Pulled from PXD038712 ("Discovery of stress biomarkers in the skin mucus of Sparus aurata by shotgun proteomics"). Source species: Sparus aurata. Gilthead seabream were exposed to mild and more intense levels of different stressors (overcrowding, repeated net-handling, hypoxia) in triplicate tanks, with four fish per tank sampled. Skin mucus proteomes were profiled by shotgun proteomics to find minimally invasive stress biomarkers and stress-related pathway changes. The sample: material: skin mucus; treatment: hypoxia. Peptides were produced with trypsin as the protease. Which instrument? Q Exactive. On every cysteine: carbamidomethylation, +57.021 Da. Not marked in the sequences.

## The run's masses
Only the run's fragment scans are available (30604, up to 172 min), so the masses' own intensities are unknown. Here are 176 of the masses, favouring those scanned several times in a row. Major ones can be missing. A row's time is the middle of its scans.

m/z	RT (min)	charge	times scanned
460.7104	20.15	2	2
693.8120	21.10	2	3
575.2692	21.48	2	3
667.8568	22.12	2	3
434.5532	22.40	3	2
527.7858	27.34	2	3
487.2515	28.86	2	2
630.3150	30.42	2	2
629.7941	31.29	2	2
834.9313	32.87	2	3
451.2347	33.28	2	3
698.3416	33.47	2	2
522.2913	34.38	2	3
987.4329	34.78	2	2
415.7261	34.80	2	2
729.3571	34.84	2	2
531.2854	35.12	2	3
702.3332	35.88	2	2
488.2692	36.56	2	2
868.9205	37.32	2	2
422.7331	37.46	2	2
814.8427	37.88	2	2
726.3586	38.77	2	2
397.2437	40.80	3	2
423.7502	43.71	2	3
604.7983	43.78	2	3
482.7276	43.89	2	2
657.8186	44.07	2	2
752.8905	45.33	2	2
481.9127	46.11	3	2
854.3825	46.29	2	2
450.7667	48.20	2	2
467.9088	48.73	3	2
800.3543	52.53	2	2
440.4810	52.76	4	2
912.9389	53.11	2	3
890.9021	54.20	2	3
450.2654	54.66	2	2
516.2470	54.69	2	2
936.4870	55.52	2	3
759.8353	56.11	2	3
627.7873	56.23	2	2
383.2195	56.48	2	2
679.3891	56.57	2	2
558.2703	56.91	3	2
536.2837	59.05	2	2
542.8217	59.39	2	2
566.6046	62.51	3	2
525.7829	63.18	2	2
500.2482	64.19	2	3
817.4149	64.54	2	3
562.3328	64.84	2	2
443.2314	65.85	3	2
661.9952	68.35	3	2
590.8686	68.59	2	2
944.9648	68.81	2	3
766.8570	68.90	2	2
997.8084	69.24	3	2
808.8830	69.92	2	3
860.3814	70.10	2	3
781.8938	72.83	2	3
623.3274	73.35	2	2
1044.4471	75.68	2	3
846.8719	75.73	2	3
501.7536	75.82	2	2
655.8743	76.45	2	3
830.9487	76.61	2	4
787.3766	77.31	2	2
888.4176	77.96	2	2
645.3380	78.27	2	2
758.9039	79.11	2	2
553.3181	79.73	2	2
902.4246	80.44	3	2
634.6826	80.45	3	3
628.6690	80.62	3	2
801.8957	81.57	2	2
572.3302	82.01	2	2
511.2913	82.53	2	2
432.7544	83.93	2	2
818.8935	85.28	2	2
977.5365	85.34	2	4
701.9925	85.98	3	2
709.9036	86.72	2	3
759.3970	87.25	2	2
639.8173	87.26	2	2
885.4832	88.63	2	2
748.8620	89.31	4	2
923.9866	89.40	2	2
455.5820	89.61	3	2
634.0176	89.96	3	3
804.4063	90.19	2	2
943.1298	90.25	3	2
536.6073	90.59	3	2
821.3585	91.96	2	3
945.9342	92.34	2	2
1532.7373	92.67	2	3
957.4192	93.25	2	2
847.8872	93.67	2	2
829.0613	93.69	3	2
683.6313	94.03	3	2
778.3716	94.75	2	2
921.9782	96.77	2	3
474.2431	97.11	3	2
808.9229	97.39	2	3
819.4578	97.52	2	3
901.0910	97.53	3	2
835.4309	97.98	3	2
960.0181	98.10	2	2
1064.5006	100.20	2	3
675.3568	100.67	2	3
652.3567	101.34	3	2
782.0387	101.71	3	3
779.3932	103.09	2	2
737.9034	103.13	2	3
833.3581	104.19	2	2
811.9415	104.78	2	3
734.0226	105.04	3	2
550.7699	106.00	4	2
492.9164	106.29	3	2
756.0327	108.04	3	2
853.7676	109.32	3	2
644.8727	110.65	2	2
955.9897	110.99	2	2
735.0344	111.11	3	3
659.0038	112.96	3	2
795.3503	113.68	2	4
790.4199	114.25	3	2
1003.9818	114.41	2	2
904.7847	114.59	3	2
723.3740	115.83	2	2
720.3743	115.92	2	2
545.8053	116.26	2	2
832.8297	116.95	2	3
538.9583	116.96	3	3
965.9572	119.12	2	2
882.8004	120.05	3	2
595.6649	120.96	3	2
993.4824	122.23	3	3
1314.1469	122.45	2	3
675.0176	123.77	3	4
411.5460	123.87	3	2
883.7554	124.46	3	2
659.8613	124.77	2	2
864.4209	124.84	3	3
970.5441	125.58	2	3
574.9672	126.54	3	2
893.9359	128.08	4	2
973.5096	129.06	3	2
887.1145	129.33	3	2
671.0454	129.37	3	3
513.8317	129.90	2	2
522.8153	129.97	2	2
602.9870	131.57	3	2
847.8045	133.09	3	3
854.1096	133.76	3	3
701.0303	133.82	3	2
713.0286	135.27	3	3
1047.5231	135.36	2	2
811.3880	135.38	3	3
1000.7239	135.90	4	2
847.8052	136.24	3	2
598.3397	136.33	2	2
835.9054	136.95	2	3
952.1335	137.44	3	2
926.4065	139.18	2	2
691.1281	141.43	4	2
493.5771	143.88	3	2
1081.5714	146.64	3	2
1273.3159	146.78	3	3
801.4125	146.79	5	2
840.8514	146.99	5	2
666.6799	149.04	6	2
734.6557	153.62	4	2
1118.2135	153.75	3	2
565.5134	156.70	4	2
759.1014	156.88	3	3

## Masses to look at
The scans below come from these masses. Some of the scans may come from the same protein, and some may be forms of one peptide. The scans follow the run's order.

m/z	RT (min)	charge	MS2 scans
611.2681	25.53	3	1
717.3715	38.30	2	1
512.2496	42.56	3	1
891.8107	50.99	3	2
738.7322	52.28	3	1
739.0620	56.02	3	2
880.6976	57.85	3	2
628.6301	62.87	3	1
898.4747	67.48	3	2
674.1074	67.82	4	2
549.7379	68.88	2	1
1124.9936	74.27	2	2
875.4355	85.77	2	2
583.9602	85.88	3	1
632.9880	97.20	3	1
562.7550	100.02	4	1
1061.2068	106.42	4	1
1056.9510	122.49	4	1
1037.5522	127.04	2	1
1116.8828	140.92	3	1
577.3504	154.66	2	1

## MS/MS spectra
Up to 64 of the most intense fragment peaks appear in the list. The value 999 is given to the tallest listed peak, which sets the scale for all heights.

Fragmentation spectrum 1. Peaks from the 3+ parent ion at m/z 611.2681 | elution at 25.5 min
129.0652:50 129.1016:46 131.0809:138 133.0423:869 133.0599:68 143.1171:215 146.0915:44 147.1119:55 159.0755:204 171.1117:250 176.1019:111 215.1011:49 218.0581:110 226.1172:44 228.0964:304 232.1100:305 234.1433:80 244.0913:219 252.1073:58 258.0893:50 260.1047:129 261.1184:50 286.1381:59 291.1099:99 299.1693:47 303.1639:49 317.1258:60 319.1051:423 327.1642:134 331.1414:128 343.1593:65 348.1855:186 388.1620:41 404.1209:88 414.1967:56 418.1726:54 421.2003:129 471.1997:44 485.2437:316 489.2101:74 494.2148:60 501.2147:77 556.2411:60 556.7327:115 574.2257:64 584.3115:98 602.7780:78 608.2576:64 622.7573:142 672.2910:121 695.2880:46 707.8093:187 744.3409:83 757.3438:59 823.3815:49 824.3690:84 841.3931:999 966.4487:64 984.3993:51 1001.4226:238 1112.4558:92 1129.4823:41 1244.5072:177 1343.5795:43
Fragment matches: 147.1119: y1 +K | 234.1433: y2 +S | 348.1855: y3 +N | 485.2437: y4 +H | 584.3115: y5 +V | 744.3409: y6 +C | 841.3931: y7 +P | 421.2003: y7++ | 1001.4226: y8 +C | 501.2147: y8++ | 1129.4823: y9 +Q | 1244.5072: y10 +D | 622.7573: y10++ | 1343.5795: y11 +V | 672.2910: y11++ | 707.8093: y12++ +A | 757.3438: y13++ +V | 159.0755: b2 +TG | 319.1051: b3 +C | 418.1726: b4 +V | 489.2101: b5 +A | 129.1016: y1-H2O | 823.3815: y7-H2O | 824.3690: y7-NH3 | 984.3993: y8-NH3 | 1112.4558: y9-NH3 | 556.2411: y9-H2O++ | 556.7327: y9-NH3++ | 471.1997: b5-H2O | 131.0809: a2 | 291.1099: a3 | 143.1171: internal VA-CO | 171.1117: internal VA | 215.1011: internal VD | 218.0581: internal GC | 232.1100: internal CV-CO | 244.0913: internal DQ | 252.1073: internal HN | 258.0893: internal CP | 260.1047: internal CV | 286.1381: internal AVD | 317.1258: internal GCV | 331.1414: internal CVA | 343.1593: internal VDQ | 388.1620: internal GCVA | 404.1209: internal DQC | 414.1967: internal AVDQ | 494.2148: internal PCVH | 608.2576: internal PCVHN | 695.2880: internal PCVHNS | 133.0423: immonium C(cam)
Peptide matches:
1. TGCVAVDQCPCVHNSK [almost certain, 99%]

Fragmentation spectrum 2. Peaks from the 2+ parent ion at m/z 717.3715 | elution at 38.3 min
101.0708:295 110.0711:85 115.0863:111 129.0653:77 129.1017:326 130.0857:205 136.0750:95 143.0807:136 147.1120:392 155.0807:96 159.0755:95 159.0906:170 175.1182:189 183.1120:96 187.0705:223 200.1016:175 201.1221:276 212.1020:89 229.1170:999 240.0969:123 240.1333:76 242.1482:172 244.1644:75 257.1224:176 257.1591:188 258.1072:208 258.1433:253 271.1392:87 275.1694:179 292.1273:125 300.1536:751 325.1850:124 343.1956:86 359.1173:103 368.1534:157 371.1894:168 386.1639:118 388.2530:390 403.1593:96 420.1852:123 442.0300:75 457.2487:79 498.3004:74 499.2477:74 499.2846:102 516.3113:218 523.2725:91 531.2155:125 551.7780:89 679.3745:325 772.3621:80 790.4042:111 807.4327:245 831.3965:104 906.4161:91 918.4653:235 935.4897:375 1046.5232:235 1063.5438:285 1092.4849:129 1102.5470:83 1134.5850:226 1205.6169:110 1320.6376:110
Fragment matches: 147.1120: y1 +K | 275.1694: y2 +Q | 388.2530: y3 +L | 516.3113: y4 +Q | 679.3745: y5 +Y | 807.4327: y6 +Q | 935.4897: y7 +Q | 1063.5438: y8 +Q | 1134.5850: y9 +A | 1205.6169: y10 +A | 1320.6376: y11 +D | 229.1170: b2 +ID | 300.1536: b3 +A | 371.1894: b4 +A | 499.2477: b5 +Q | 129.1017: y1-H2O | 130.0857: y1-NH3 | 257.1591: y2-H2O | 258.1433: y2-NH3 | 498.3004: y4-H2O | 499.2846: y4-NH3 | 790.4042: y6-NH3 | 918.4653: y7-NH3 | 1046.5232: y8-NH3 | 201.1221: a2 | 343.1956: a4 | 115.0863: internal AA-CO | 143.0807: internal AA | 159.0755: internal DA-CO | 187.0705: internal DA | 200.1016: internal AQ | 242.1482: internal QL | 257.1224: internal QQ | 258.1072: internal DAA | 271.1392: internal AAQ | 292.1273: internal QY | 386.1639: internal DAAQ | 420.1852: internal QQY | 101.0708: immonium Q | 136.0750: immonium Y
Peptide matches:
1. IDAAQQQYQLQK [almost certain, 99%]

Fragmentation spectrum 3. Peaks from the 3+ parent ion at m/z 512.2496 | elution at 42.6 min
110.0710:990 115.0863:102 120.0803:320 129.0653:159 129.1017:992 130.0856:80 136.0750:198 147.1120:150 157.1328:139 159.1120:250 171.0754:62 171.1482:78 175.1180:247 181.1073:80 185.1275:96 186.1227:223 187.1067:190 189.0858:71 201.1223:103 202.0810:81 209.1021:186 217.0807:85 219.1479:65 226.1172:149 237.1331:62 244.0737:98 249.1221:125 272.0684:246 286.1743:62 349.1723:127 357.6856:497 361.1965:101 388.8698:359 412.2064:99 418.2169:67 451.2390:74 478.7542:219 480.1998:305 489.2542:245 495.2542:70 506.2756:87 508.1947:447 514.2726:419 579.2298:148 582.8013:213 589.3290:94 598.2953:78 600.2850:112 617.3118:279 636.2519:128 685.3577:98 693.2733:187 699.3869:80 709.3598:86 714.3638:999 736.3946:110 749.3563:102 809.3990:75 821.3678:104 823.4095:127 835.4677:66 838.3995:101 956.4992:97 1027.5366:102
Fragment matches: 175.1180: y1 +R | 361.1965: y2 +W | 489.2542: y3 +Q | 617.3118: y4 +Q | 714.3638: y5 +P | 357.6856: y5++ | 956.4992: y8 +GGK | 478.7542: y8++ | 1027.5366: y9 +A | 514.2726: y9++ | 582.8013: y10++ +H | 388.8698: y10+++ | 272.0684: b2 +[Gln->pyro-Glu]-QC | 508.1947: b4 +VH | 579.2298: b5 +A | 636.2519: b6 +G | 693.2733: b7 +G | 821.3678: b8 +K | 600.2850: y4-NH3 | 349.1723: y5-NH3++ | 244.0737: a2 | 480.1998: a4 | 129.0653: internal AG | 181.1073: internal HA-CO | 186.1227: internal GK | 209.1021: internal HA | 226.1172: internal PQ | 237.1331: internal VH | 110.0710: immonium H
Peptide matches:
1. [Gln->pyro-Glu]-QCVHAGGKPQQWR [almost certain, 99%]

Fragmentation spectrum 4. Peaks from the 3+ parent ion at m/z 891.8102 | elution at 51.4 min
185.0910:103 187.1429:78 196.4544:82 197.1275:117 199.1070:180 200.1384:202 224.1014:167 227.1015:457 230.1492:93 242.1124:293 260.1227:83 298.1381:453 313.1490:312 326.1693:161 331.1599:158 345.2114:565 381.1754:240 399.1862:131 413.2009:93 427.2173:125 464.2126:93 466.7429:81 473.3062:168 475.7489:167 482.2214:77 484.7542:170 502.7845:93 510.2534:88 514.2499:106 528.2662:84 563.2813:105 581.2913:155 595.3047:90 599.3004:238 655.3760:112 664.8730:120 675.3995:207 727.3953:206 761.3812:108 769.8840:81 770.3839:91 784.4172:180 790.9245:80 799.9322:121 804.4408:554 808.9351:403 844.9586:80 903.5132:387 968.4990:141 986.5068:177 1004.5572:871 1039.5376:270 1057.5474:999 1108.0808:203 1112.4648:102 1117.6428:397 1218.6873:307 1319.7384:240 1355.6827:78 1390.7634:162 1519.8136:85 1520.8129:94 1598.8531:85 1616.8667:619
Fragment matches: 345.2114: y3 +PTK | 473.3062: y4 +K | 675.3995: y6 +TT | 804.4408: y7 +E | 903.5132: y8 +V | 1004.5572: y9 +T | 502.7845: y9++ | 1117.6428: y10 +L | 1218.6873: y11 +T | 1319.7384: y12 +T | 1390.7634: y13 +A | 1519.8136: y14 +E | 1616.8667: y15 +P | 808.9351: y15++ | 1108.0808: y21++ | 260.1227: b3 +GTT | 331.1599: b4 +A | 655.3760: b7 +KPV | 784.4172: b8 +E | 986.5068: b10 +TT | 1057.5474: b11 +A | 230.1492: y2-H2O | 1598.8531: y15-H2O | 799.9322: y15-H2O++ | 242.1124: b3-H2O | 313.1490: b4-H2O | 968.4990: b10-H2O | 484.7542: b10-H2O++ | 1039.5376: b11-H2O | 769.8840: b16-H2O++ | 770.3839: b16-NH3++ | 197.1275: internal PV | 199.1070: internal PT | 200.1384: internal AK | 227.1015: internal PE | 298.1381: internal APE | 326.1693: internal PVE | 399.1862: internal TAPE | 427.2173: internal PVET | 528.2662: internal PVETT | 599.3004: internal PVETTA | 1520.8129: y14 13C
Peptide matches:
1. GTTAKPVETTAPEATTLTVETTKPTK [almost certain, 99%]

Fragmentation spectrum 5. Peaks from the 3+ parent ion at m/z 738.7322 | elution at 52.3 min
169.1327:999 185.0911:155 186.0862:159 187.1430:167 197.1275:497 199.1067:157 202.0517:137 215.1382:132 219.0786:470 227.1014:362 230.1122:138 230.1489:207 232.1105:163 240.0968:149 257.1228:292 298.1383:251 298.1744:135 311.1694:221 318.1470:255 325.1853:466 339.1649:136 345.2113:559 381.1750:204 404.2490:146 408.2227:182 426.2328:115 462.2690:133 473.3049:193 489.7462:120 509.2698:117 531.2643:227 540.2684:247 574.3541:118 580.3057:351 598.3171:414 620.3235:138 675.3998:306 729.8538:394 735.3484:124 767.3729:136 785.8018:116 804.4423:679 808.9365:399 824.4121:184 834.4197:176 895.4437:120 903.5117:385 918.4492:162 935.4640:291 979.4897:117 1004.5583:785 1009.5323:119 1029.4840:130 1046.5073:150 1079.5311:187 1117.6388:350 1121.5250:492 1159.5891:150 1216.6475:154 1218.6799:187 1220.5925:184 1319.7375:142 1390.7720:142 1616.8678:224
Fragment matches: 345.2113: y3 +PTK | 473.3049: y4 +K | 574.3541: y5 +T | 675.3998: y6 +T | 804.4423: y7 +E | 903.5117: y8 +V | 1004.5583: y9 +T | 1117.6388: y10 +L | 1218.6799: y11 +T | 1319.7375: y12 +T | 1390.7720: y13 +A | 1616.8678: y15 +PE | 808.9365: y15++ | 1009.5323: y19++ | 197.1275: b2 +PV | 325.1853: b3 +Q | 426.2328: b4 +T | 598.3171: b6 +TA | 824.4121: b8 +PE | 895.4437: b9 +A | 230.1489: y2-H2O | 408.2227: b4-H2O | 509.2698: b5-H2O | 580.3057: b6-H2O | 1079.5311: b11-H2O | 169.1327: a2 | 187.1430: internal TL-CO | 199.1067: internal PT | 215.1382: internal TL | 227.1014: internal PE | 230.1122: internal QT | 298.1383: internal APE
Peptide matches:
1. PVQTTAPEATTLTVETTKPTK [almost certain, 99%]

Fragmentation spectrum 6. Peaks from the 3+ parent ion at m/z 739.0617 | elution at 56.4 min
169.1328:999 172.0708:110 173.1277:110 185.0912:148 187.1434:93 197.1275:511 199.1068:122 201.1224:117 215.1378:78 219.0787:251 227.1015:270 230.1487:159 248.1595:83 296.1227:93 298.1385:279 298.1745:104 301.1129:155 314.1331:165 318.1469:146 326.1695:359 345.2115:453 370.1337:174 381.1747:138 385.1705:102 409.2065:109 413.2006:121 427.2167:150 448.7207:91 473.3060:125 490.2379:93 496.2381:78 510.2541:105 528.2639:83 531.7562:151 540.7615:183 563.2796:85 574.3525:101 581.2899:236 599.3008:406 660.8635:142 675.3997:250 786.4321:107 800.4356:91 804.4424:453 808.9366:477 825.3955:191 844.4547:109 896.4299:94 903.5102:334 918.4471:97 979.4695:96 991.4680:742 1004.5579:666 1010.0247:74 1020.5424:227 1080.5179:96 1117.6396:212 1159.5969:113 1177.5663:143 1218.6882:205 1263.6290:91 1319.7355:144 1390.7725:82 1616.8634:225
Relative to scan 4, this peptide measures about 458.25 Da lighter. Recurring here: scan 4's y8, y9, y10, y11, y12, y13, y15 and y15++. Moved by the same mass: scan 4's b7 to 197.1275 (b2 here), b8 to 326.1695 (b3 here), b10 to 528.2639 (b5 here), b11 to 599.3008 (b6 here).
Fragment matches: 248.1595: y2 +TK | 345.2115: y3 +P | 473.3060: y4 +K | 574.3525: y5 +T | 675.3997: y6 +T | 804.4424: y7 +E | 903.5102: y8 +V | 1004.5579: y9 +T | 1117.6396: y10 +L | 1218.6882: y11 +T | 1319.7355: y12 +T | 1390.7725: y13 +A | 1616.8634: y15 +PE | 808.9366: y15++ | 844.4547: y16++ +A | 1010.0247: y19++ +ETT | 197.1275: b2 +PV | 326.1695: b3 +E | 427.2167: b4 +T | 528.2639: b5 +T | 599.3008: b6 +A | 825.3955: b8 +PE | 896.4299: b9 +A | 230.1487: y2-H2O | 786.4321: y7-H2O | 409.2065: b4-H2O | 510.2541: b5-H2O | 581.2899: b6-H2O | 979.4695: b10-H2O | 1080.5179: b11-H2O | 169.1328: a2 | 298.1745: a3 | 173.1277: internal TV-CO | 187.1434: internal TL-CO | 199.1068: internal PT | 201.1224: internal TV | 215.1378: internal TL | 227.1015: internal PE | 298.1385: internal APE
Peptide matches:
1. PVETTAPEATTLTVETTKPTK [almost certain, 99%]

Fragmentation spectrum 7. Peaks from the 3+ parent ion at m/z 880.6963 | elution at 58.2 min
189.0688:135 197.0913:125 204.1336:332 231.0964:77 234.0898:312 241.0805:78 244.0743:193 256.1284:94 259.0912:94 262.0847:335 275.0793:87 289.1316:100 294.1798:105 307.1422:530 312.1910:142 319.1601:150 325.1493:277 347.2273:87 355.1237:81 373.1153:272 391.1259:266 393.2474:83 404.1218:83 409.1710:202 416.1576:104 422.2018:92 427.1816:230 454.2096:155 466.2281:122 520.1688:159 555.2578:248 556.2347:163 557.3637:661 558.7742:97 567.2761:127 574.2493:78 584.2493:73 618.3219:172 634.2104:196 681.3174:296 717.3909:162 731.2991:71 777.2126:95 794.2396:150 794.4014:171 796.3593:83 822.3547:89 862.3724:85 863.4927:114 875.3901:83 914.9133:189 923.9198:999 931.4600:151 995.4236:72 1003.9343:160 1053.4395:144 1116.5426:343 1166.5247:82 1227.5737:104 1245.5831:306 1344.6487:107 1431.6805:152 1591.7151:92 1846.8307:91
Fragment matches: 204.1336: y2 +GK | 319.1601: y3 +D | 466.2281: y4 +F | 567.2761: y5 +T | 681.3174: y6 +N | 794.4014: y7 +I | 931.4600: y8 +H | 1116.5426: y11 +GGA | 558.7742: y11++ | 1245.5831: y12 +E | 1344.6487: y13 +V | 1431.6805: y14 +S | 1591.7151: y15 +C | 796.3593: y15++ | 875.3901: y17++ +GT | 1846.8307: y18 +P | 923.9198: y18++ | 1003.9343: y19++ +C | 262.0847: b2 +CT | 391.1259: b3 +E | 520.1688: b4 +E | 634.2104: b5 +N | 794.2396: b6 +C | 1227.5737: y12-H2O | 914.9133: y18-H2O++ | 995.4236: y19-NH3++ | 244.0743: b2-H2O | 373.1153: b3-H2O | 777.2126: b6-NH3 | 234.0898: a2 | 231.0964: internal TE | 241.0805: internal EE-H2O | 256.1284: internal PGT | 259.0912: internal EE | 275.0793: internal NC | 404.1218: internal ENC | 416.1576: internal CPGT
Peptide matches:
1. CTEENCPGTCSVEGGAHINTFDGK [almost certain, 99%]

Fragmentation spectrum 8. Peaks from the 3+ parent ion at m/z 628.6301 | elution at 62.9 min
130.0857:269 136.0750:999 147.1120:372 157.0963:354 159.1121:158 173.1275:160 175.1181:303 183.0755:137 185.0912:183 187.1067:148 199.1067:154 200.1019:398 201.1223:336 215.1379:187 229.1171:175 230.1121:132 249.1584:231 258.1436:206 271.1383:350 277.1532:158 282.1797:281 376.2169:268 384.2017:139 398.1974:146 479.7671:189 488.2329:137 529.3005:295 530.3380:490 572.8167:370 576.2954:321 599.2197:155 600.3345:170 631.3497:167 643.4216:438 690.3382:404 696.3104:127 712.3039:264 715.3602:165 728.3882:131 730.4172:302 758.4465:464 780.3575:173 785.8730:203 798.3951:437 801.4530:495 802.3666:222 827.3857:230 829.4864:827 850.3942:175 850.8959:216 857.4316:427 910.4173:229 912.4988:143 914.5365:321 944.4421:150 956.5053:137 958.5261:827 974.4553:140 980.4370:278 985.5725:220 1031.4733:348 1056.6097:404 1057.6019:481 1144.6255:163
Fragment matches: 147.1120: y1 +K | 376.2169: y3 +TQ | 576.2954: y5 +AE | 690.3382: y6 +N | 910.4173: y8 +GY | 785.8730: y13++ | 850.3942: y14++ +E | 185.0912: b2 +SP | 827.3857: b7 | 974.4553: b8 +F | 1031.4733: b9 +G | 130.0857: y1-NH3 | 258.1436: y2-NH3 | 488.2329: y4-NH3 | 157.0963: a2 | 136.0750: immonium Y | 850.8959: y14++ 13C
Peptide matches:
1. SPELRDEFGYNAETQK [almost certain, 99%]
Probably co-isolated: LSVEADIGGLKR (2+, m/z 629.36): 175.1181: y1 | 201.1223: b2 | 530.3380: y5 | 643.4216: y6 | 758.4465: y7 | 829.4864: y8 | 958.5261: y9 | 1144.6255: y11

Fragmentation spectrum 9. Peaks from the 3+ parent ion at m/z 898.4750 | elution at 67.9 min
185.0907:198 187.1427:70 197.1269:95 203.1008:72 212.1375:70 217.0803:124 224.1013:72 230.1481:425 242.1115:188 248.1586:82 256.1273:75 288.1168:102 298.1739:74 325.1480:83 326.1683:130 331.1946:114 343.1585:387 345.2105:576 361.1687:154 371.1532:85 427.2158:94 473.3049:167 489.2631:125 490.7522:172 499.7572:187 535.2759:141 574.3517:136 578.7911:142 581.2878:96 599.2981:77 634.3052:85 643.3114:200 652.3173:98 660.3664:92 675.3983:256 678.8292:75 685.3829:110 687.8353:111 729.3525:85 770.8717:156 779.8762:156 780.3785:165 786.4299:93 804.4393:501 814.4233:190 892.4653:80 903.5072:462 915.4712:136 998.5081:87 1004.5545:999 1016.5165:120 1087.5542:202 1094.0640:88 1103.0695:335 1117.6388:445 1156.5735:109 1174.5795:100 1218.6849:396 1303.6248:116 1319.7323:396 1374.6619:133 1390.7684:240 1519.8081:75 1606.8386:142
Fragment matches: 248.1586: y2 +TK | 345.2105: y3 +P | 473.3049: y4 +K | 574.3517: y5 +T | 675.3983: y6 +T | 804.4393: y7 +E | 903.5072: y8 +V | 1004.5545: y9 +T | 1117.6388: y10 +L | 1218.6849: y11 +T | 1319.7323: y12 +T | 660.3664: y12++ | 1390.7684: y13 +A | 1519.8081: y14 +E | 1606.8386: y15 +S | 1103.0695: y21++ | 361.1687: b4 | 489.2631: b5 +K | 685.3829: b7 +PV | 814.4233: b8 +E | 915.4712: b9 +T | 1016.5165: b10 +T | 1087.5542: b11 +A | 1174.5795: b12 +S | 1303.6248: b13 +E | 652.3173: b13++ | 1374.6619: b14 +A | 687.8353: b14++ | 230.1481: y2-H2O | 786.4299: y7-H2O | 1094.0640: y21-H2O++ | 242.1115: b3-H2O | 343.1585: b4-H2O | 998.5081: b10-H2O | 499.7572: b10-H2O++ | 535.2759: b11-H2O++ | 1156.5735: b12-H2O | 578.7911: b12-H2O++ | 643.3114: b13-H2O++ | 678.8292: b14-H2O++ | 729.3525: b15-H2O++ | 779.8762: b16-H2O++ | 892.4653: p-H2O+++ | 185.0907: internal TT-H2O | 197.1269: internal PV | 203.1008: internal TT | 217.0803: internal SE | 288.1168: internal ASE | 326.1683: internal PVE | 331.1946: internal TTK | 427.2158: internal PVET | 599.2981: internal PVETTA | 780.3785: b16-H2O++ 13C
Peptide matches:
1. GTTTKPVETTASEATTLTVETTKPTK [almost certain, 99%]

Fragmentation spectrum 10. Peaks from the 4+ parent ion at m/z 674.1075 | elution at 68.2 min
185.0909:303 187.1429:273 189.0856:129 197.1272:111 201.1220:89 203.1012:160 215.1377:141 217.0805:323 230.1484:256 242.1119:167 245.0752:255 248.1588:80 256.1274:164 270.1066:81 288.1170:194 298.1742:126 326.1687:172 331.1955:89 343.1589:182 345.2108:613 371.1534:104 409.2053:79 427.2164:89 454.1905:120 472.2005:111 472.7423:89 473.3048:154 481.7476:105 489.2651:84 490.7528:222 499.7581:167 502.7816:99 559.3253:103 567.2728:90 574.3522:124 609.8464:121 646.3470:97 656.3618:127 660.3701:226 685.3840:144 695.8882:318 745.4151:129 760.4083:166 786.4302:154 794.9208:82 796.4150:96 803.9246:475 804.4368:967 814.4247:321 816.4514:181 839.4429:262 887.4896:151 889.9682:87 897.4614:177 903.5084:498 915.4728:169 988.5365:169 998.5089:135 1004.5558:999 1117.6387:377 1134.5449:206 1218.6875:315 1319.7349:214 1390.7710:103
The same neutral mass as scan 9, in a different charge state and at about the same time. Recurring here: that scan's y7, y8, y9, y10, y11, y12, y12++ and y13.
Fragment matches: 248.1588: y2 +TK | 345.2108: y3 +P | 473.3048: y4 +K | 574.3522: y5 +T | 804.4368: y7 +ET | 903.5084: y8 +V | 1004.5558: y9 +T | 502.7816: y9++ | 1117.6387: y10 +L | 559.3253: y10++ | 1218.6875: y11 +T | 609.8464: y11++ | 1319.7349: y12 +T | 660.3701: y12++ | 1390.7710: y13 +A | 695.8882: y13++ | 760.4083: y14++ +E | 803.9246: y15++ +S | 839.4429: y16++ +A | 889.9682: y17++ +T | 489.2651: b5 | 685.3840: b7 +PV | 814.4247: b8 +E | 915.4728: b9 +T | 230.1484: y2-H2O | 786.4302: y7-H2O | 794.9208: y15-H2O++ | 242.1119: b3-H2O | 343.1589: b4-H2O | 796.4150: b8-H2O | 897.4614: b9-H2O | 998.5089: b10-H2O | 499.7581: b10-H2O++ | 185.0909: internal TT-H2O | 187.1429: internal TL-CO | 189.0856: internal SE-CO | 197.1272: internal PV | 201.1220: internal TV | 203.1012: internal TT | 215.1377: internal TL | 217.0805: internal SE | 270.1066: internal ASE-H2O | 288.1170: internal ASE | 326.1687: internal PVE | 331.1955: internal TTK | 427.2164: internal PVET
Peptide matches:
1. GTTTKPVETTASEATTLTVETTKPTK [almost certain, 99%]

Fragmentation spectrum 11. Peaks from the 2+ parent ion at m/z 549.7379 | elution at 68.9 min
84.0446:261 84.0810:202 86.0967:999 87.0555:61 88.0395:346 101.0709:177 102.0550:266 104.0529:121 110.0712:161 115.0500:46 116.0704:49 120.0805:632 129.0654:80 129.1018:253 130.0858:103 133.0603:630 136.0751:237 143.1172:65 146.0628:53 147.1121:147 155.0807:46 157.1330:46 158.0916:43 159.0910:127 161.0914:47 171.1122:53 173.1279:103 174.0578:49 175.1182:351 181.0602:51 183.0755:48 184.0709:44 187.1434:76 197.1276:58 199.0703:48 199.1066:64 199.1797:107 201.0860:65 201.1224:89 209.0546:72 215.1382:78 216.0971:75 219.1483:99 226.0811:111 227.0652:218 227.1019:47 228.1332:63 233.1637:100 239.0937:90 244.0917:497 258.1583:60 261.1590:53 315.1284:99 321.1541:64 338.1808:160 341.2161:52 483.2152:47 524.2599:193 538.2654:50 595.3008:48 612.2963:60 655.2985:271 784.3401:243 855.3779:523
Fragment matches: 175.1182: y1 +R | 338.1808: y2 +Y | 524.2599: y3 +W | 655.2985: y4 +M | 784.3401: y5 +E | 855.3779: y6 +A | 244.0917: b2 +DQ | 315.1284: b3 +A | 158.0916: y1-NH3 | 321.1541: y2-NH3 | 483.2152: y7-H2O++ | 226.0811: b2-H2O | 227.0652: b2-NH3 | 88.0395: a1 | 216.0971: a2 | 84.0446: immonium E-H2O | 101.0709: immonium Q | 102.0550: immonium E | 104.0529: immonium M | 136.0751: immonium Y | 159.0910: immonium W
Peptide matches:
1. DQAEMWYR [almost certain, 99%]

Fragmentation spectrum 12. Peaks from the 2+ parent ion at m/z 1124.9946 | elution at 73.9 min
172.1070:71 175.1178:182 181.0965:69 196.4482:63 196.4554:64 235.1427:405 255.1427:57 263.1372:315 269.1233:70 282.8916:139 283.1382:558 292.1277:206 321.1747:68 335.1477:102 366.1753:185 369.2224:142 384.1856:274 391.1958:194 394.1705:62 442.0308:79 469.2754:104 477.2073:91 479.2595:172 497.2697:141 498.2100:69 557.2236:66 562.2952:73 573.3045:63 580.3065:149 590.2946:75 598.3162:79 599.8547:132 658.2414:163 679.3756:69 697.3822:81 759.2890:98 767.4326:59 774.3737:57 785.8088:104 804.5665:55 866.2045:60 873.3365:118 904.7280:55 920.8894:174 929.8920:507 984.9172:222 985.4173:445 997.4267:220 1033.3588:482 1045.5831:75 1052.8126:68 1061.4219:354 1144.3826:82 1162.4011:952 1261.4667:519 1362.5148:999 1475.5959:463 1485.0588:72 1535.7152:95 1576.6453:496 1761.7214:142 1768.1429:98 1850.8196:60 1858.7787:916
Fragment matches: 175.1178: y1 +R | 335.1477: y2 +C | 498.2100: y3 +Y | 658.2414: y4 +C | 759.2890: y5 +T | 873.3365: y6 +N | 1033.3588: y7 +C | 1162.4011: y8 +E | 1261.4667: y9 +V | 1362.5148: y10 +T | 1475.5959: y11 +L | 1576.6453: y12 +T | 1761.7214: y14 +GQ | 1858.7787: y15 +P | 929.8920: y15++ | 263.1372: b2 +VY | 391.1958: b3 +Q | 774.3737: b7 | 1144.3826: y8-H2O | 920.8894: y15-H2O++ | 984.9172: y16-H2O++ | 985.4173: y16-NH3++ | 235.1427: a2 | 283.1382: internal QPG | 292.1277: internal YQ | 384.1856: internal PGQT | 497.2697: internal PGQTL | 598.3162: internal PGQTLT
Peptide matches:
1. VYQPGQTLTVECNTCYCR [almost certain, 99%]

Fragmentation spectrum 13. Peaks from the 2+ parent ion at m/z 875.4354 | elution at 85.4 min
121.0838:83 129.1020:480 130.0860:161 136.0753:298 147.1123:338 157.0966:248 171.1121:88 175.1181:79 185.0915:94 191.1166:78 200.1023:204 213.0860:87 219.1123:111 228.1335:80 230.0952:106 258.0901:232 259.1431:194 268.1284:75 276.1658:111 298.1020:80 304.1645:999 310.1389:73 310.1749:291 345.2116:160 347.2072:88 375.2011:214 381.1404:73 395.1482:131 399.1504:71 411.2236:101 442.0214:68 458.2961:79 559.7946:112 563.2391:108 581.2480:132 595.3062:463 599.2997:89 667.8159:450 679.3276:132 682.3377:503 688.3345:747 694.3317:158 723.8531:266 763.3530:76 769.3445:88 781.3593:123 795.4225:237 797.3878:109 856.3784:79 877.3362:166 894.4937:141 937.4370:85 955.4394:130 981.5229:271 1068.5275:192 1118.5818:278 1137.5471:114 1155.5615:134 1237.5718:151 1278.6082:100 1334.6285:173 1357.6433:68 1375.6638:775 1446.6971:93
Fragment matches: 147.1123: y1 +K | 310.1749: y2 +Y | 411.2236: y3 +T | 595.3062: y5 +PS | 682.3377: y6 +S | 795.4225: y7 +I | 894.4937: y8 +V | 981.5229: y9 +S | 1118.5818: y10 +H | 559.7946: y10++ | 1278.6082: y11 +C | 1375.6638: y12 +P | 688.3345: y12++ | 1446.6971: y13 +A | 723.8531: y13++ | 797.3878: y14++ +F | 157.0966: b2 +GV | 304.1645: b3 +F | 375.2011: b4 +A | 769.3445: b7 +PCH | 856.3784: b8 +S | 955.4394: b9 +V | 1068.5275: b10 +I | 1155.5615: b11 +S | 130.0860: y1-NH3 | 1357.6433: y12-H2O | 679.3276: y12-H2O++ | 937.4370: b9-H2O | 1137.5471: b11-H2O | 129.1020: a2 | 347.2072: a4 | 185.0915: internal SP | 191.1166: internal FA-CO | 219.1123: internal FA | 230.0952: internal PC-CO | 258.0901: internal PC | 395.1482: internal PCH | 581.2480: internal PCHSV | 694.3317: internal PCHSVI | 136.0753: immonium Y
Peptide matches:
1. GVFAPCHSVISPSTYK [almost certain, 99%]

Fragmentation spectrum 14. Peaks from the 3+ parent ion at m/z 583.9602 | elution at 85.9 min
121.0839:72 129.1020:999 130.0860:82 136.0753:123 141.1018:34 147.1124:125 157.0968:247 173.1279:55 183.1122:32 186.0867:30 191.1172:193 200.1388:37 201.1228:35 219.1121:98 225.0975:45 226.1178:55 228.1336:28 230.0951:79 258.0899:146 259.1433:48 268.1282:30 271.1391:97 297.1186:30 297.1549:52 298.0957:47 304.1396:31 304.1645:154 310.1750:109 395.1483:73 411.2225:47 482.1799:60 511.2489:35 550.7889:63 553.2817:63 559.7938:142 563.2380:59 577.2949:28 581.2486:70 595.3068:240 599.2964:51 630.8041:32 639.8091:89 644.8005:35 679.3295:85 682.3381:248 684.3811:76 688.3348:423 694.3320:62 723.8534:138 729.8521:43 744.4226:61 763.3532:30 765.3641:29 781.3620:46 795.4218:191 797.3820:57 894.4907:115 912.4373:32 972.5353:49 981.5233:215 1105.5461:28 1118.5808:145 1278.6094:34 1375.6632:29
Same neutral mass as scan 13, in a different charge state and at about the same time. The peaks in common include scan 13's y9, y10, y10++, y11, y12, y12++, y13++ and y14++.
Fragment matches: 147.1124: y1 +K | 310.1750: y2 +Y | 411.2225: y3 +T | 595.3068: y5 +PS | 682.3381: y6 +S | 795.4218: y7 +I | 894.4907: y8 +V | 981.5233: y9 +S | 1118.5808: y10 +H | 559.7938: y10++ | 1278.6094: y11 +C | 639.8091: y11++ | 1375.6632: y12 +P | 688.3348: y12++ | 723.8534: y13++ +A | 797.3820: y14++ +F | 157.0968: b2 +GV | 304.1645: b3 +F | 130.0860: y1-NH3 | 577.2949: y5-H2O | 550.7889: y10-H2O++ | 630.8041: y11-H2O++ | 679.3295: y12-H2O++ | 129.1020: a2 | 173.1279: internal IS-CO | 183.1122: internal IS-H2O | 191.1172: internal FA-CO | 201.1228: internal IS | 219.1121: internal FA | 225.0975: internal HS | 230.0951: internal PC-CO | 258.0899: internal PC | 298.0957: internal CH | 395.1483: internal PCH | 482.1799: internal PCHS | 581.2486: internal PCHSV | 694.3320: internal PCHSVI | 136.0753: immonium Y
Peptide matches:
1. GVFAPCHSVISPSTYK [almost certain, 99%]

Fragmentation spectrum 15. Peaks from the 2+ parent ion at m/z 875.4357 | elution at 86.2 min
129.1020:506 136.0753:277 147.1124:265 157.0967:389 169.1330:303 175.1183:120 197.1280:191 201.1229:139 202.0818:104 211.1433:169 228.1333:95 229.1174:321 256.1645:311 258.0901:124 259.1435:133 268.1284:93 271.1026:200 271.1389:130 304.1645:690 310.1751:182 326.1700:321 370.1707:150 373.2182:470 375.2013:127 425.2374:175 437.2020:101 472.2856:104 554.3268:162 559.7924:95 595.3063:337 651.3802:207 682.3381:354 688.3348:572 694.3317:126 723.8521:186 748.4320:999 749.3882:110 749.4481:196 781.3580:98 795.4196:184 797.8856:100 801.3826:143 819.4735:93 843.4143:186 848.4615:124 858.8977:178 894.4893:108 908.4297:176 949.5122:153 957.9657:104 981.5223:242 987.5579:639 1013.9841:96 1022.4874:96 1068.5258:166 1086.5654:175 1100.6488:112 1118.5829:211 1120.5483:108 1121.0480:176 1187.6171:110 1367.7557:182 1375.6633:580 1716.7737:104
Same precursor as scan 13. Recurring here: scan 13's y7, y8, y9, y10, y10++, y12, y12++ and y13++.
Fragment matches: 147.1124: y1 +K | 310.1751: y2 +Y | 595.3063: y5 +PST | 682.3381: y6 +S | 795.4196: y7 +I | 894.4893: y8 +V | 981.5223: y9 +S | 1118.5829: y10 +H | 559.7924: y10++ | 1375.6633: y12 +PC | 688.3348: y12++ | 723.8521: y13++ +A | 157.0967: b2 +GV | 304.1645: b3 +F | 375.2013: b4 +A | 1068.5258: b10 | 129.1020: a2 | 694.3317: internal PCHSVI | 136.0753: immonium Y
Peptide matches:
1. GVFAPCHSVISPSTYK [almost certain, 99%]
Probably co-isolated: GVVEPVEVVDNGDQTHTVNYVPTR (3+, m/z 875.44): 175.1183: y1 | 256.1645: b3 | 373.2182: y3 | 472.2856: y4 | 749.3882: y6 | 848.4615: y7 | 949.5122: y8 | 1086.5654: y9 | 1187.6171: y10

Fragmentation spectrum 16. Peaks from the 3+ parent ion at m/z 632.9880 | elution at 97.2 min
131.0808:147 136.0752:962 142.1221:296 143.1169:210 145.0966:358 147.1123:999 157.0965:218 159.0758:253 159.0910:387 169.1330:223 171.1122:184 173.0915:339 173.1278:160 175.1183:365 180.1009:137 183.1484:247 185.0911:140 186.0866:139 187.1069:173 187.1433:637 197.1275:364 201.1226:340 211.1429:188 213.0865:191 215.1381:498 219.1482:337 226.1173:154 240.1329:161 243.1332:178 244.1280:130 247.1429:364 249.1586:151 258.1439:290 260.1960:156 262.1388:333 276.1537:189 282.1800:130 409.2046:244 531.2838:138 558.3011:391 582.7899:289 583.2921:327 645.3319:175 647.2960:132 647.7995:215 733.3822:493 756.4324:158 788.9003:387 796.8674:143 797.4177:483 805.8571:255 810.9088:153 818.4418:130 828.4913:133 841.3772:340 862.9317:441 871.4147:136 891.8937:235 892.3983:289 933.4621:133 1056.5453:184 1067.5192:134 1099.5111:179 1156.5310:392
Fragment matches: 147.1123: y1 +K | 276.1537: y2 +E | 733.3822: y12++ | 797.4177: y13++ +Q | 862.9317: y14++ +M | 173.0915: b2 +AT | 258.1439: y2-H2O | 788.9003: y13-NH3++ | 145.0966: a2 | 136.0752: immonium Y
Peptide matches:
1. ATMQNLNDRLSTYLEK [highly likely, 90%]
Probably co-isolated: ITASETHGPMGEYLFDK (3+, m/z 632.63): 215.1381: b2 | 262.1388: y2 | 409.2046: y3 | 871.4147: y7 | 1099.5111: y9 | 1156.5310: y10

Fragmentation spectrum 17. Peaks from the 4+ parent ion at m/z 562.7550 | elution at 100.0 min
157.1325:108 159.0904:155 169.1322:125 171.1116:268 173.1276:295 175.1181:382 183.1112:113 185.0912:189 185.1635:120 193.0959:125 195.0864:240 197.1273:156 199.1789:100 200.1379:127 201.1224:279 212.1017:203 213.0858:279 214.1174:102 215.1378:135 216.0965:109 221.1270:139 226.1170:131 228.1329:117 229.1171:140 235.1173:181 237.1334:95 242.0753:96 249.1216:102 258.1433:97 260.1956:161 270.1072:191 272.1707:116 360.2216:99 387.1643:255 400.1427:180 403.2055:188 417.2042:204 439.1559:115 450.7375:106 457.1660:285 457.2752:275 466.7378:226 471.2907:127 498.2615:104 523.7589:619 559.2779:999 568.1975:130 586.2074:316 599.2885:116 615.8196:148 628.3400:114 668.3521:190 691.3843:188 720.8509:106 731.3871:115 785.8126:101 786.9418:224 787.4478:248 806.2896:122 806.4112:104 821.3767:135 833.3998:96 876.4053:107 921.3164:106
Fragment matches: 400.1427: y3 +HDE | 457.1660: y4 +G | 586.2074: y5 +E | 806.2896: y7 +GY | 921.3164: y8 +D | 201.1224: b2 +SL | 599.2885: b5 +FHN | 833.3998: b7 +PH | 417.2042: b7++ | 466.7378: b8++ +V | 523.7589: b9++ +N | 559.2779: b10++ +A | 615.8196: b11++ +L | 439.1559: y4-H2O | 568.1975: y5-H2O | 183.1112: b2-H2O | 173.1276: a2 | 270.1072: internal PDG
Peptide matches:
1. SLFHNPHVNALPDGYEGHDE [almost certain, 99%]

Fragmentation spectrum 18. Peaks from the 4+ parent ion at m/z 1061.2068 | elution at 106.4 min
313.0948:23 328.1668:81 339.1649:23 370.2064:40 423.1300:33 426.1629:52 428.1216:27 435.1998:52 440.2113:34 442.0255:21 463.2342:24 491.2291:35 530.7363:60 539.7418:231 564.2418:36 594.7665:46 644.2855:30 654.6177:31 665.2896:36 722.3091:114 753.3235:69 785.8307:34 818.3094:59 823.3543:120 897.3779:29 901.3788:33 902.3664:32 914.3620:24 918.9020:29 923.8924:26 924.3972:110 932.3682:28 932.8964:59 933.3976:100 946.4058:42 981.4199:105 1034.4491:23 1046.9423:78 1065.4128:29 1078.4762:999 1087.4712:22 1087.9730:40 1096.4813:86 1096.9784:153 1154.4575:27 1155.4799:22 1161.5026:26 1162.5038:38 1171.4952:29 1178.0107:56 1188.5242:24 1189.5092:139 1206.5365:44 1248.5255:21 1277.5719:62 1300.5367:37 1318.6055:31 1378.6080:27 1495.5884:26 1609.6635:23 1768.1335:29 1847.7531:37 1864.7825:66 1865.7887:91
Fragment matches: 435.1998: y3 +CQK | 564.2418: y4 +E | 665.2896: y5 +T | 722.3091: y6 +G | 823.3543: y7 +T | 924.3972: y8 +T | 981.4199: y9 +G | 1078.4762: y10 +P | 539.7418: y10++ | 1206.5365: y11 +Q | 1277.5719: y12 +A | 1378.6080: y13 +T | 1189.5092: y21++ | 370.2064: b4 | 1318.6055: b14 | 897.3779: b18++ | 1864.7825: b19 +A | 932.8964: b19++ | 1046.9423: b21++ +PM | 1096.4813: b22++ +V | 1178.0107: b23++ +Y | 530.7363: y10-H2O++ | 1188.5242: y11-H2O | 594.7665: y11-H2O++ | 440.2113: b5-NH3 | 901.3788: b10-H2O | 902.3664: b10-NH3 | 1847.7531: b19-NH3 | 923.8924: b19-H2O++ | 1087.4712: b22-H2O++ | 1087.9730: b22-NH3++ | 1300.5367: b25-NH3++ | 328.1668: internal PMV | 423.1300: internal FDC | 426.1629: internal YFD | 491.2291: internal PMVY | 753.3235: internal PMVYFD | 933.3976: b19++ 13C | 1096.9784: b22++ 13C | 1865.7887: b19 13C
Peptide matches:
1. QGALSCSGGTKPSSPSCMAPMVYFDCSTAQPGTTGTECQK [highly likely, 90%]

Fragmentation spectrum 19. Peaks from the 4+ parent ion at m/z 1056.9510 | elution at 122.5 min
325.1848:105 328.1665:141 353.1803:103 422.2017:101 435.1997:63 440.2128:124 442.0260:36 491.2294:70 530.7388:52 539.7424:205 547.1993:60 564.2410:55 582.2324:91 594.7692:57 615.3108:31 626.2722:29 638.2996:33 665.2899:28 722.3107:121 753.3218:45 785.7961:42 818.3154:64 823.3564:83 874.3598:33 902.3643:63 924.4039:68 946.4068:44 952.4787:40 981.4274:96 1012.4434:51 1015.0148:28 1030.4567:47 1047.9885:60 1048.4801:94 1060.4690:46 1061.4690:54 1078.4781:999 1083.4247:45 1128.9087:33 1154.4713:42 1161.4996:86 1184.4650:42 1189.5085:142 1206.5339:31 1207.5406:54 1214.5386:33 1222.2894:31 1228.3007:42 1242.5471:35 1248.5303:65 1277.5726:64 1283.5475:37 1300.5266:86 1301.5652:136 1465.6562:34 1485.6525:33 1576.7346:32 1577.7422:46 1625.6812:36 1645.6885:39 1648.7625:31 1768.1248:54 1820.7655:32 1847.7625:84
Compared with scan 18, this peptide measures about 17.02 Da lighter. Recurring here: that scan's y7, y8, y9, y10, y10++, y11, y12 and y21++. Moved by the same mass: scan 18's b4 to 353.1803, b14 to 1301.5652, b19 to 1847.7625.
Fragment matches: 435.1997: y3 +CQK | 564.2410: y4 +E | 665.2899: y5 +T | 722.3107: y6 +G | 823.3564: y7 +T | 924.4039: y8 +T | 981.4274: y9 +G | 1078.4781: y10 +P | 539.7424: y10++ | 1206.5339: y11 +Q | 1277.5726: y12 +A | 1465.6562: y14 +ST | 1625.6812: y15 +C | 1189.5085: y21++ | 353.1803: b4 | 440.2128: b5 +S | 902.3643: b10 | 1030.4567: b11 +K | 1214.5386: b13 +PS | 1301.5652: b14 +S | 1485.6525: b16 +PS | 1645.6885: b17 +C | 1847.7625: b19 +MA | 1060.4690: y10-H2O | 530.7388: y10-H2O++ | 594.7692: y11-H2O++ | 422.2017: b5-H2O | 582.2324: b6-H2O | 1012.4434: b11-H2O | 325.1848: a4 | 328.1665: internal PMV | 491.2294: internal PMVY | 547.1993: internal PSCMA | 638.2996: internal PMVYF | 753.3218: internal PMVYFD | 1061.4690: y10-H2O 13C
Peptide matches:
1. [Gln->pyro-Glu]-QGALSCSGGTKPSSPSCMAPMVYFDCSTAQPGTTGTECQK [almost certain, 99%]

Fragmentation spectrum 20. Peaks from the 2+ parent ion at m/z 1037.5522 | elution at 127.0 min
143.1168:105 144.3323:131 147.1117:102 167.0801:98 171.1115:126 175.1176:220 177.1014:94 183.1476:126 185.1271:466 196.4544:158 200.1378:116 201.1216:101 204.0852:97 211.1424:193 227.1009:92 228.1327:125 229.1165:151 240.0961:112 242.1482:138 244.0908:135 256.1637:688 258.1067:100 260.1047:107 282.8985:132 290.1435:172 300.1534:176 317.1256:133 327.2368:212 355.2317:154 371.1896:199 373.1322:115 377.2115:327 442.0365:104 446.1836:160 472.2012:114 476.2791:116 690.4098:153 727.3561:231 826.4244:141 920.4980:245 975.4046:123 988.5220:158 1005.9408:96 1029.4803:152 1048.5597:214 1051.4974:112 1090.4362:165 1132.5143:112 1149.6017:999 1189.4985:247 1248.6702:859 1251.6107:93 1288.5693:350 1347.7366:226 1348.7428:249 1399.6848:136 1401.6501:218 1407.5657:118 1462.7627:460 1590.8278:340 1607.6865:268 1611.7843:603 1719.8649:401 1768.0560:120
Fragment matches: 175.1176: y1 +R | 377.2115: y3 +TT | 476.2791: y4 +V | 690.4098: y6 +TL | 920.4980: y8 +TE | 1048.5597: y9 +Q | 1149.6017: y10 +T | 1248.6702: y11 +V | 1347.7366: y12 +V | 1462.7627: y13 +D | 1590.8278: y14 +Q | 1719.8649: y15 +E | 185.1271: b2 +IA | 256.1637: b3 +A | 355.2317: b4 +V | 727.3561: b7 +EQD | 826.4244: b8 +V | 327.2368: a4 | 143.1168: internal AV-CO | 171.1115: internal AV | 201.1216: internal VT | 229.1165: internal VE | 240.0961: internal EQ-H2O | 242.1482: internal AAV | 244.0908: internal QD | 258.1067: internal EQ | 300.1534: internal AVE | 371.1896: internal AAVE | 373.1322: internal EQD | 472.2012: internal VEQD | 1348.7428: y12 13C
Peptide matches:
1. IAAVEQDVVTQTETLVTTR [almost certain, 99%]

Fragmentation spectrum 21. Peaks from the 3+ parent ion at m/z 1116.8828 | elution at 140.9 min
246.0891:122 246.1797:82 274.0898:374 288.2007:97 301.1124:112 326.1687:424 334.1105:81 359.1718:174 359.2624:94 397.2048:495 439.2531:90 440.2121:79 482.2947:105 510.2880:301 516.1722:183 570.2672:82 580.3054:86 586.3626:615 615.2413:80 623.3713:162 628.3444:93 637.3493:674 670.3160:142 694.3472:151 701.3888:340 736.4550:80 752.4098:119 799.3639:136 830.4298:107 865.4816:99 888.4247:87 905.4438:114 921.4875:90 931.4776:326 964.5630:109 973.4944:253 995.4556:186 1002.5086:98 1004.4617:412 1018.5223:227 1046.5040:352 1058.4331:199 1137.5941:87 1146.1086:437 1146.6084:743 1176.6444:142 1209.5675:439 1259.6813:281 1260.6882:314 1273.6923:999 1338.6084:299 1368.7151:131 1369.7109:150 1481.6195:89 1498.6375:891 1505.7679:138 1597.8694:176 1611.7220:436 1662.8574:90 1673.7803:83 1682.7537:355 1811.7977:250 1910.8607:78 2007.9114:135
Fragment matches: 752.4098: y7 | 964.5630: y9 +VI | 1176.6444: y11 +PD | 1273.6923: y12 +P | 637.3493: y12++ | 1597.8694: y15 +PNI | 1146.1086: y22++ | 1259.6813: y24++ +NI | 301.1124: b3 +GQD | 1058.4331: b11 | 580.3054: y11-NH3++ | 628.3444: y12-H2O++ | 1137.5941: y22-NH3++ | 246.0891: internal GGM | 359.1718: internal MNI | 570.2672: internal PGGMNI | 1146.6084: y22++ 13C
Peptide matches:
1. GQDMGPGGMNIPPSIANNPNIPPDVIHALQAGR [highly likely, 90%]
Probably co-isolated: LLPVEALCEYDTEDGQILR (2+, m/z 1117.55): 288.2007: y2 | 586.3626: y5 | 623.3713: b6 | 701.3888: y6 | 736.4550: b7 | 830.4298: y7 | 931.4776: y8 | 1046.5040: y9 | 1209.5675: y10 | 1338.6084: y11 | 1498.6375: y12 | 1611.7220: y13 | 1682.7537: y14 | 1811.7977: y15 | 1910.8607: y16 | 2007.9114: y17

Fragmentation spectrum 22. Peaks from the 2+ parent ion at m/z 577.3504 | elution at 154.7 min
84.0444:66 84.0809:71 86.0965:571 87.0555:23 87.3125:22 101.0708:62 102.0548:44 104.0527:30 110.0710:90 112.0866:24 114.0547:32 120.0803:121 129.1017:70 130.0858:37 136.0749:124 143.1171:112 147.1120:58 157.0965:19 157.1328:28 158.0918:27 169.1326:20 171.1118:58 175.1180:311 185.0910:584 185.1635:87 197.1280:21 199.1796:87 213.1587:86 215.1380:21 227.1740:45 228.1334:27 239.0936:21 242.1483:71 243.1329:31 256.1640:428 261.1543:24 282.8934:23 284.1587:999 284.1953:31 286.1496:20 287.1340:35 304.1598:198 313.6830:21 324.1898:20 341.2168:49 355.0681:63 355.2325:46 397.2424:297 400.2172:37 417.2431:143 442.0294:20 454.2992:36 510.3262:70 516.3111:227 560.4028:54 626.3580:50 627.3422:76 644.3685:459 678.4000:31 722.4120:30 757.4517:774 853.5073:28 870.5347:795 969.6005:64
Fragment matches: 175.1180: y1 +R | 304.1598: y2 +E | 417.2431: y3 +L | 516.3111: y4 +V | 644.3685: y5 +Q | 757.4517: y6 +L | 870.5347: y7 +L | 969.6005: y8 +V | 114.0547: b1 +[Acetyl]-A | 185.0910: b2 +A | 284.1587: b3 +V | 397.2424: b4 +L | 510.3262: b5 +L | 158.0918: y1-NH3 | 286.1496: y2-H2O | 287.1340: y2-NH3 | 400.2172: y3-NH3 | 626.3580: y5-H2O | 627.3422: y5-NH3 | 313.6830: y5-H2O++ | 853.5073: y7-NH3 | 157.0965: a2 | 256.1640: a3 | 143.1171: internal AV-CO | 171.1118: internal AV | 185.1635: internal VL-CO | 199.1796: internal LL-CO | 213.1587: internal VL | 215.1380: internal LE-CO | 227.1740: internal LL | 228.1334: internal QV | 242.1483: internal LQ | 243.1329: internal LE | 284.1953: internal AVL | 341.2168: internal LQV | 355.2325: internal LLQ | 454.2992: internal VLLQ | 84.0444: immonium E-H2O | 86.0965: immonium L/I | 101.0708: immonium Q | 102.0548: immonium E | 112.0866: immonium R-NH3
Peptide matches:
1. [Acetyl]-AAVLLQVLER [almost certain, 99%]

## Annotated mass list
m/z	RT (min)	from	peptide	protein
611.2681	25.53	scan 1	TGCVAVDQCPCVHNSK	VWFD domain-containing protein (A0A671UB16)
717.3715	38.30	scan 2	IDAAQQQYQLQK	ARFIP2
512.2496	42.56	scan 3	[Gln->pyro-Glu]-QCVHAGGKPQQWR	VWFD domain-containing protein (A0A671UB16)
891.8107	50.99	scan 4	GTTAKPVETTAPEATTLTVETTKPTK	VWFD domain-containing protein (A0A671UB16)
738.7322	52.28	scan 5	PVQTTAPEATTLTVETTKPTK	VWFD domain-containing protein (A0A671UB16)
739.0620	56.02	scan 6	PVETTAPEATTLTVETTKPTK	VWFD domain-containing protein (A0A671UB16)
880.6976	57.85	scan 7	CTEENCPGTCSVEGGAHINTFDGK	VWFD domain-containing protein (A0A671UB16)
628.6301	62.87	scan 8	SPELRDEFGYNAETQK	ARFIP2
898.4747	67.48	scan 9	GTTTKPVETTASEATTLTVETTKPTK	VWFD domain-containing protein (A0A671UB16)
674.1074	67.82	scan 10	GTTTKPVETTASEATTLTVETTKPTK	VWFD domain-containing protein (A0A671UB16)
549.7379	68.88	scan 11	DQAEMWYR	si:ch211-243g18.2
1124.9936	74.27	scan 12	VYQPGQTLTVECNTCYCR	VWFD domain-containing protein (A0A671UB16)
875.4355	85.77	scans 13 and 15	GVFAPCHSVISPSTYK	VWFD domain-containing protein (A0A671UB16)
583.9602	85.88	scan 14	GVFAPCHSVISPSTYK	VWFD domain-containing protein (A0A671UB16)
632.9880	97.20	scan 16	ATMQNLNDRLSTYLEK	krt98 (or a close relative)
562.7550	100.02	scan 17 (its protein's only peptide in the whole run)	SLFHNPHVNALPDGYEGHDE	COX6A1 (rests on one peptide)
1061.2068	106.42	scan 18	QGALSCSGGTKPSSPSCMAPMVYFDCSTAQPGTTGTECQK	VWFD domain-containing protein (A0A671UB16)
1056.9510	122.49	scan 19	[Gln->pyro-Glu]-QGALSCSGGTKPSSPSCMAPMVYFDCSTAQPGTTGTECQK	VWFD domain-containing protein (A0A671UB16)
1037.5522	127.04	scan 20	IAAVEQDVVTQTETLVTTR	krt98 (or a close relative)
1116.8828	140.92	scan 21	GQDMGPGGMNIPPSIANNPNIPPDVIHALQAGR	MYEF2
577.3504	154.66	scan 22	[Acetyl]-AAVLLQVLER	TPR

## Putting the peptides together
- Scans 1, 3, 4, 5, 6, 7, 9, 10, 12, 13, 14, 15, 18 and 19: 10 peptides of VWFD domain-containing protein (A0A671UB16). These scans cover residues 216-228, 285-300, 324-347, 521-536, 668-707, 753-770, 1255-1280, 1334-1359 and 1418-1438 of its 1468 residues.
- Scans 2 and 8: 2 peptides of ADP-ribosylation factor interacting protein 2b (ARFIP2, A0A671WJQ3). These scans cover residues 216-231 and 299-310 of its 382 residues.
- Scans 16 and 20: 2 peptides of Keratin 98 (krt98, A0A671TV51). These scans cover residues 57-72 and 249-267 of its 432 residues.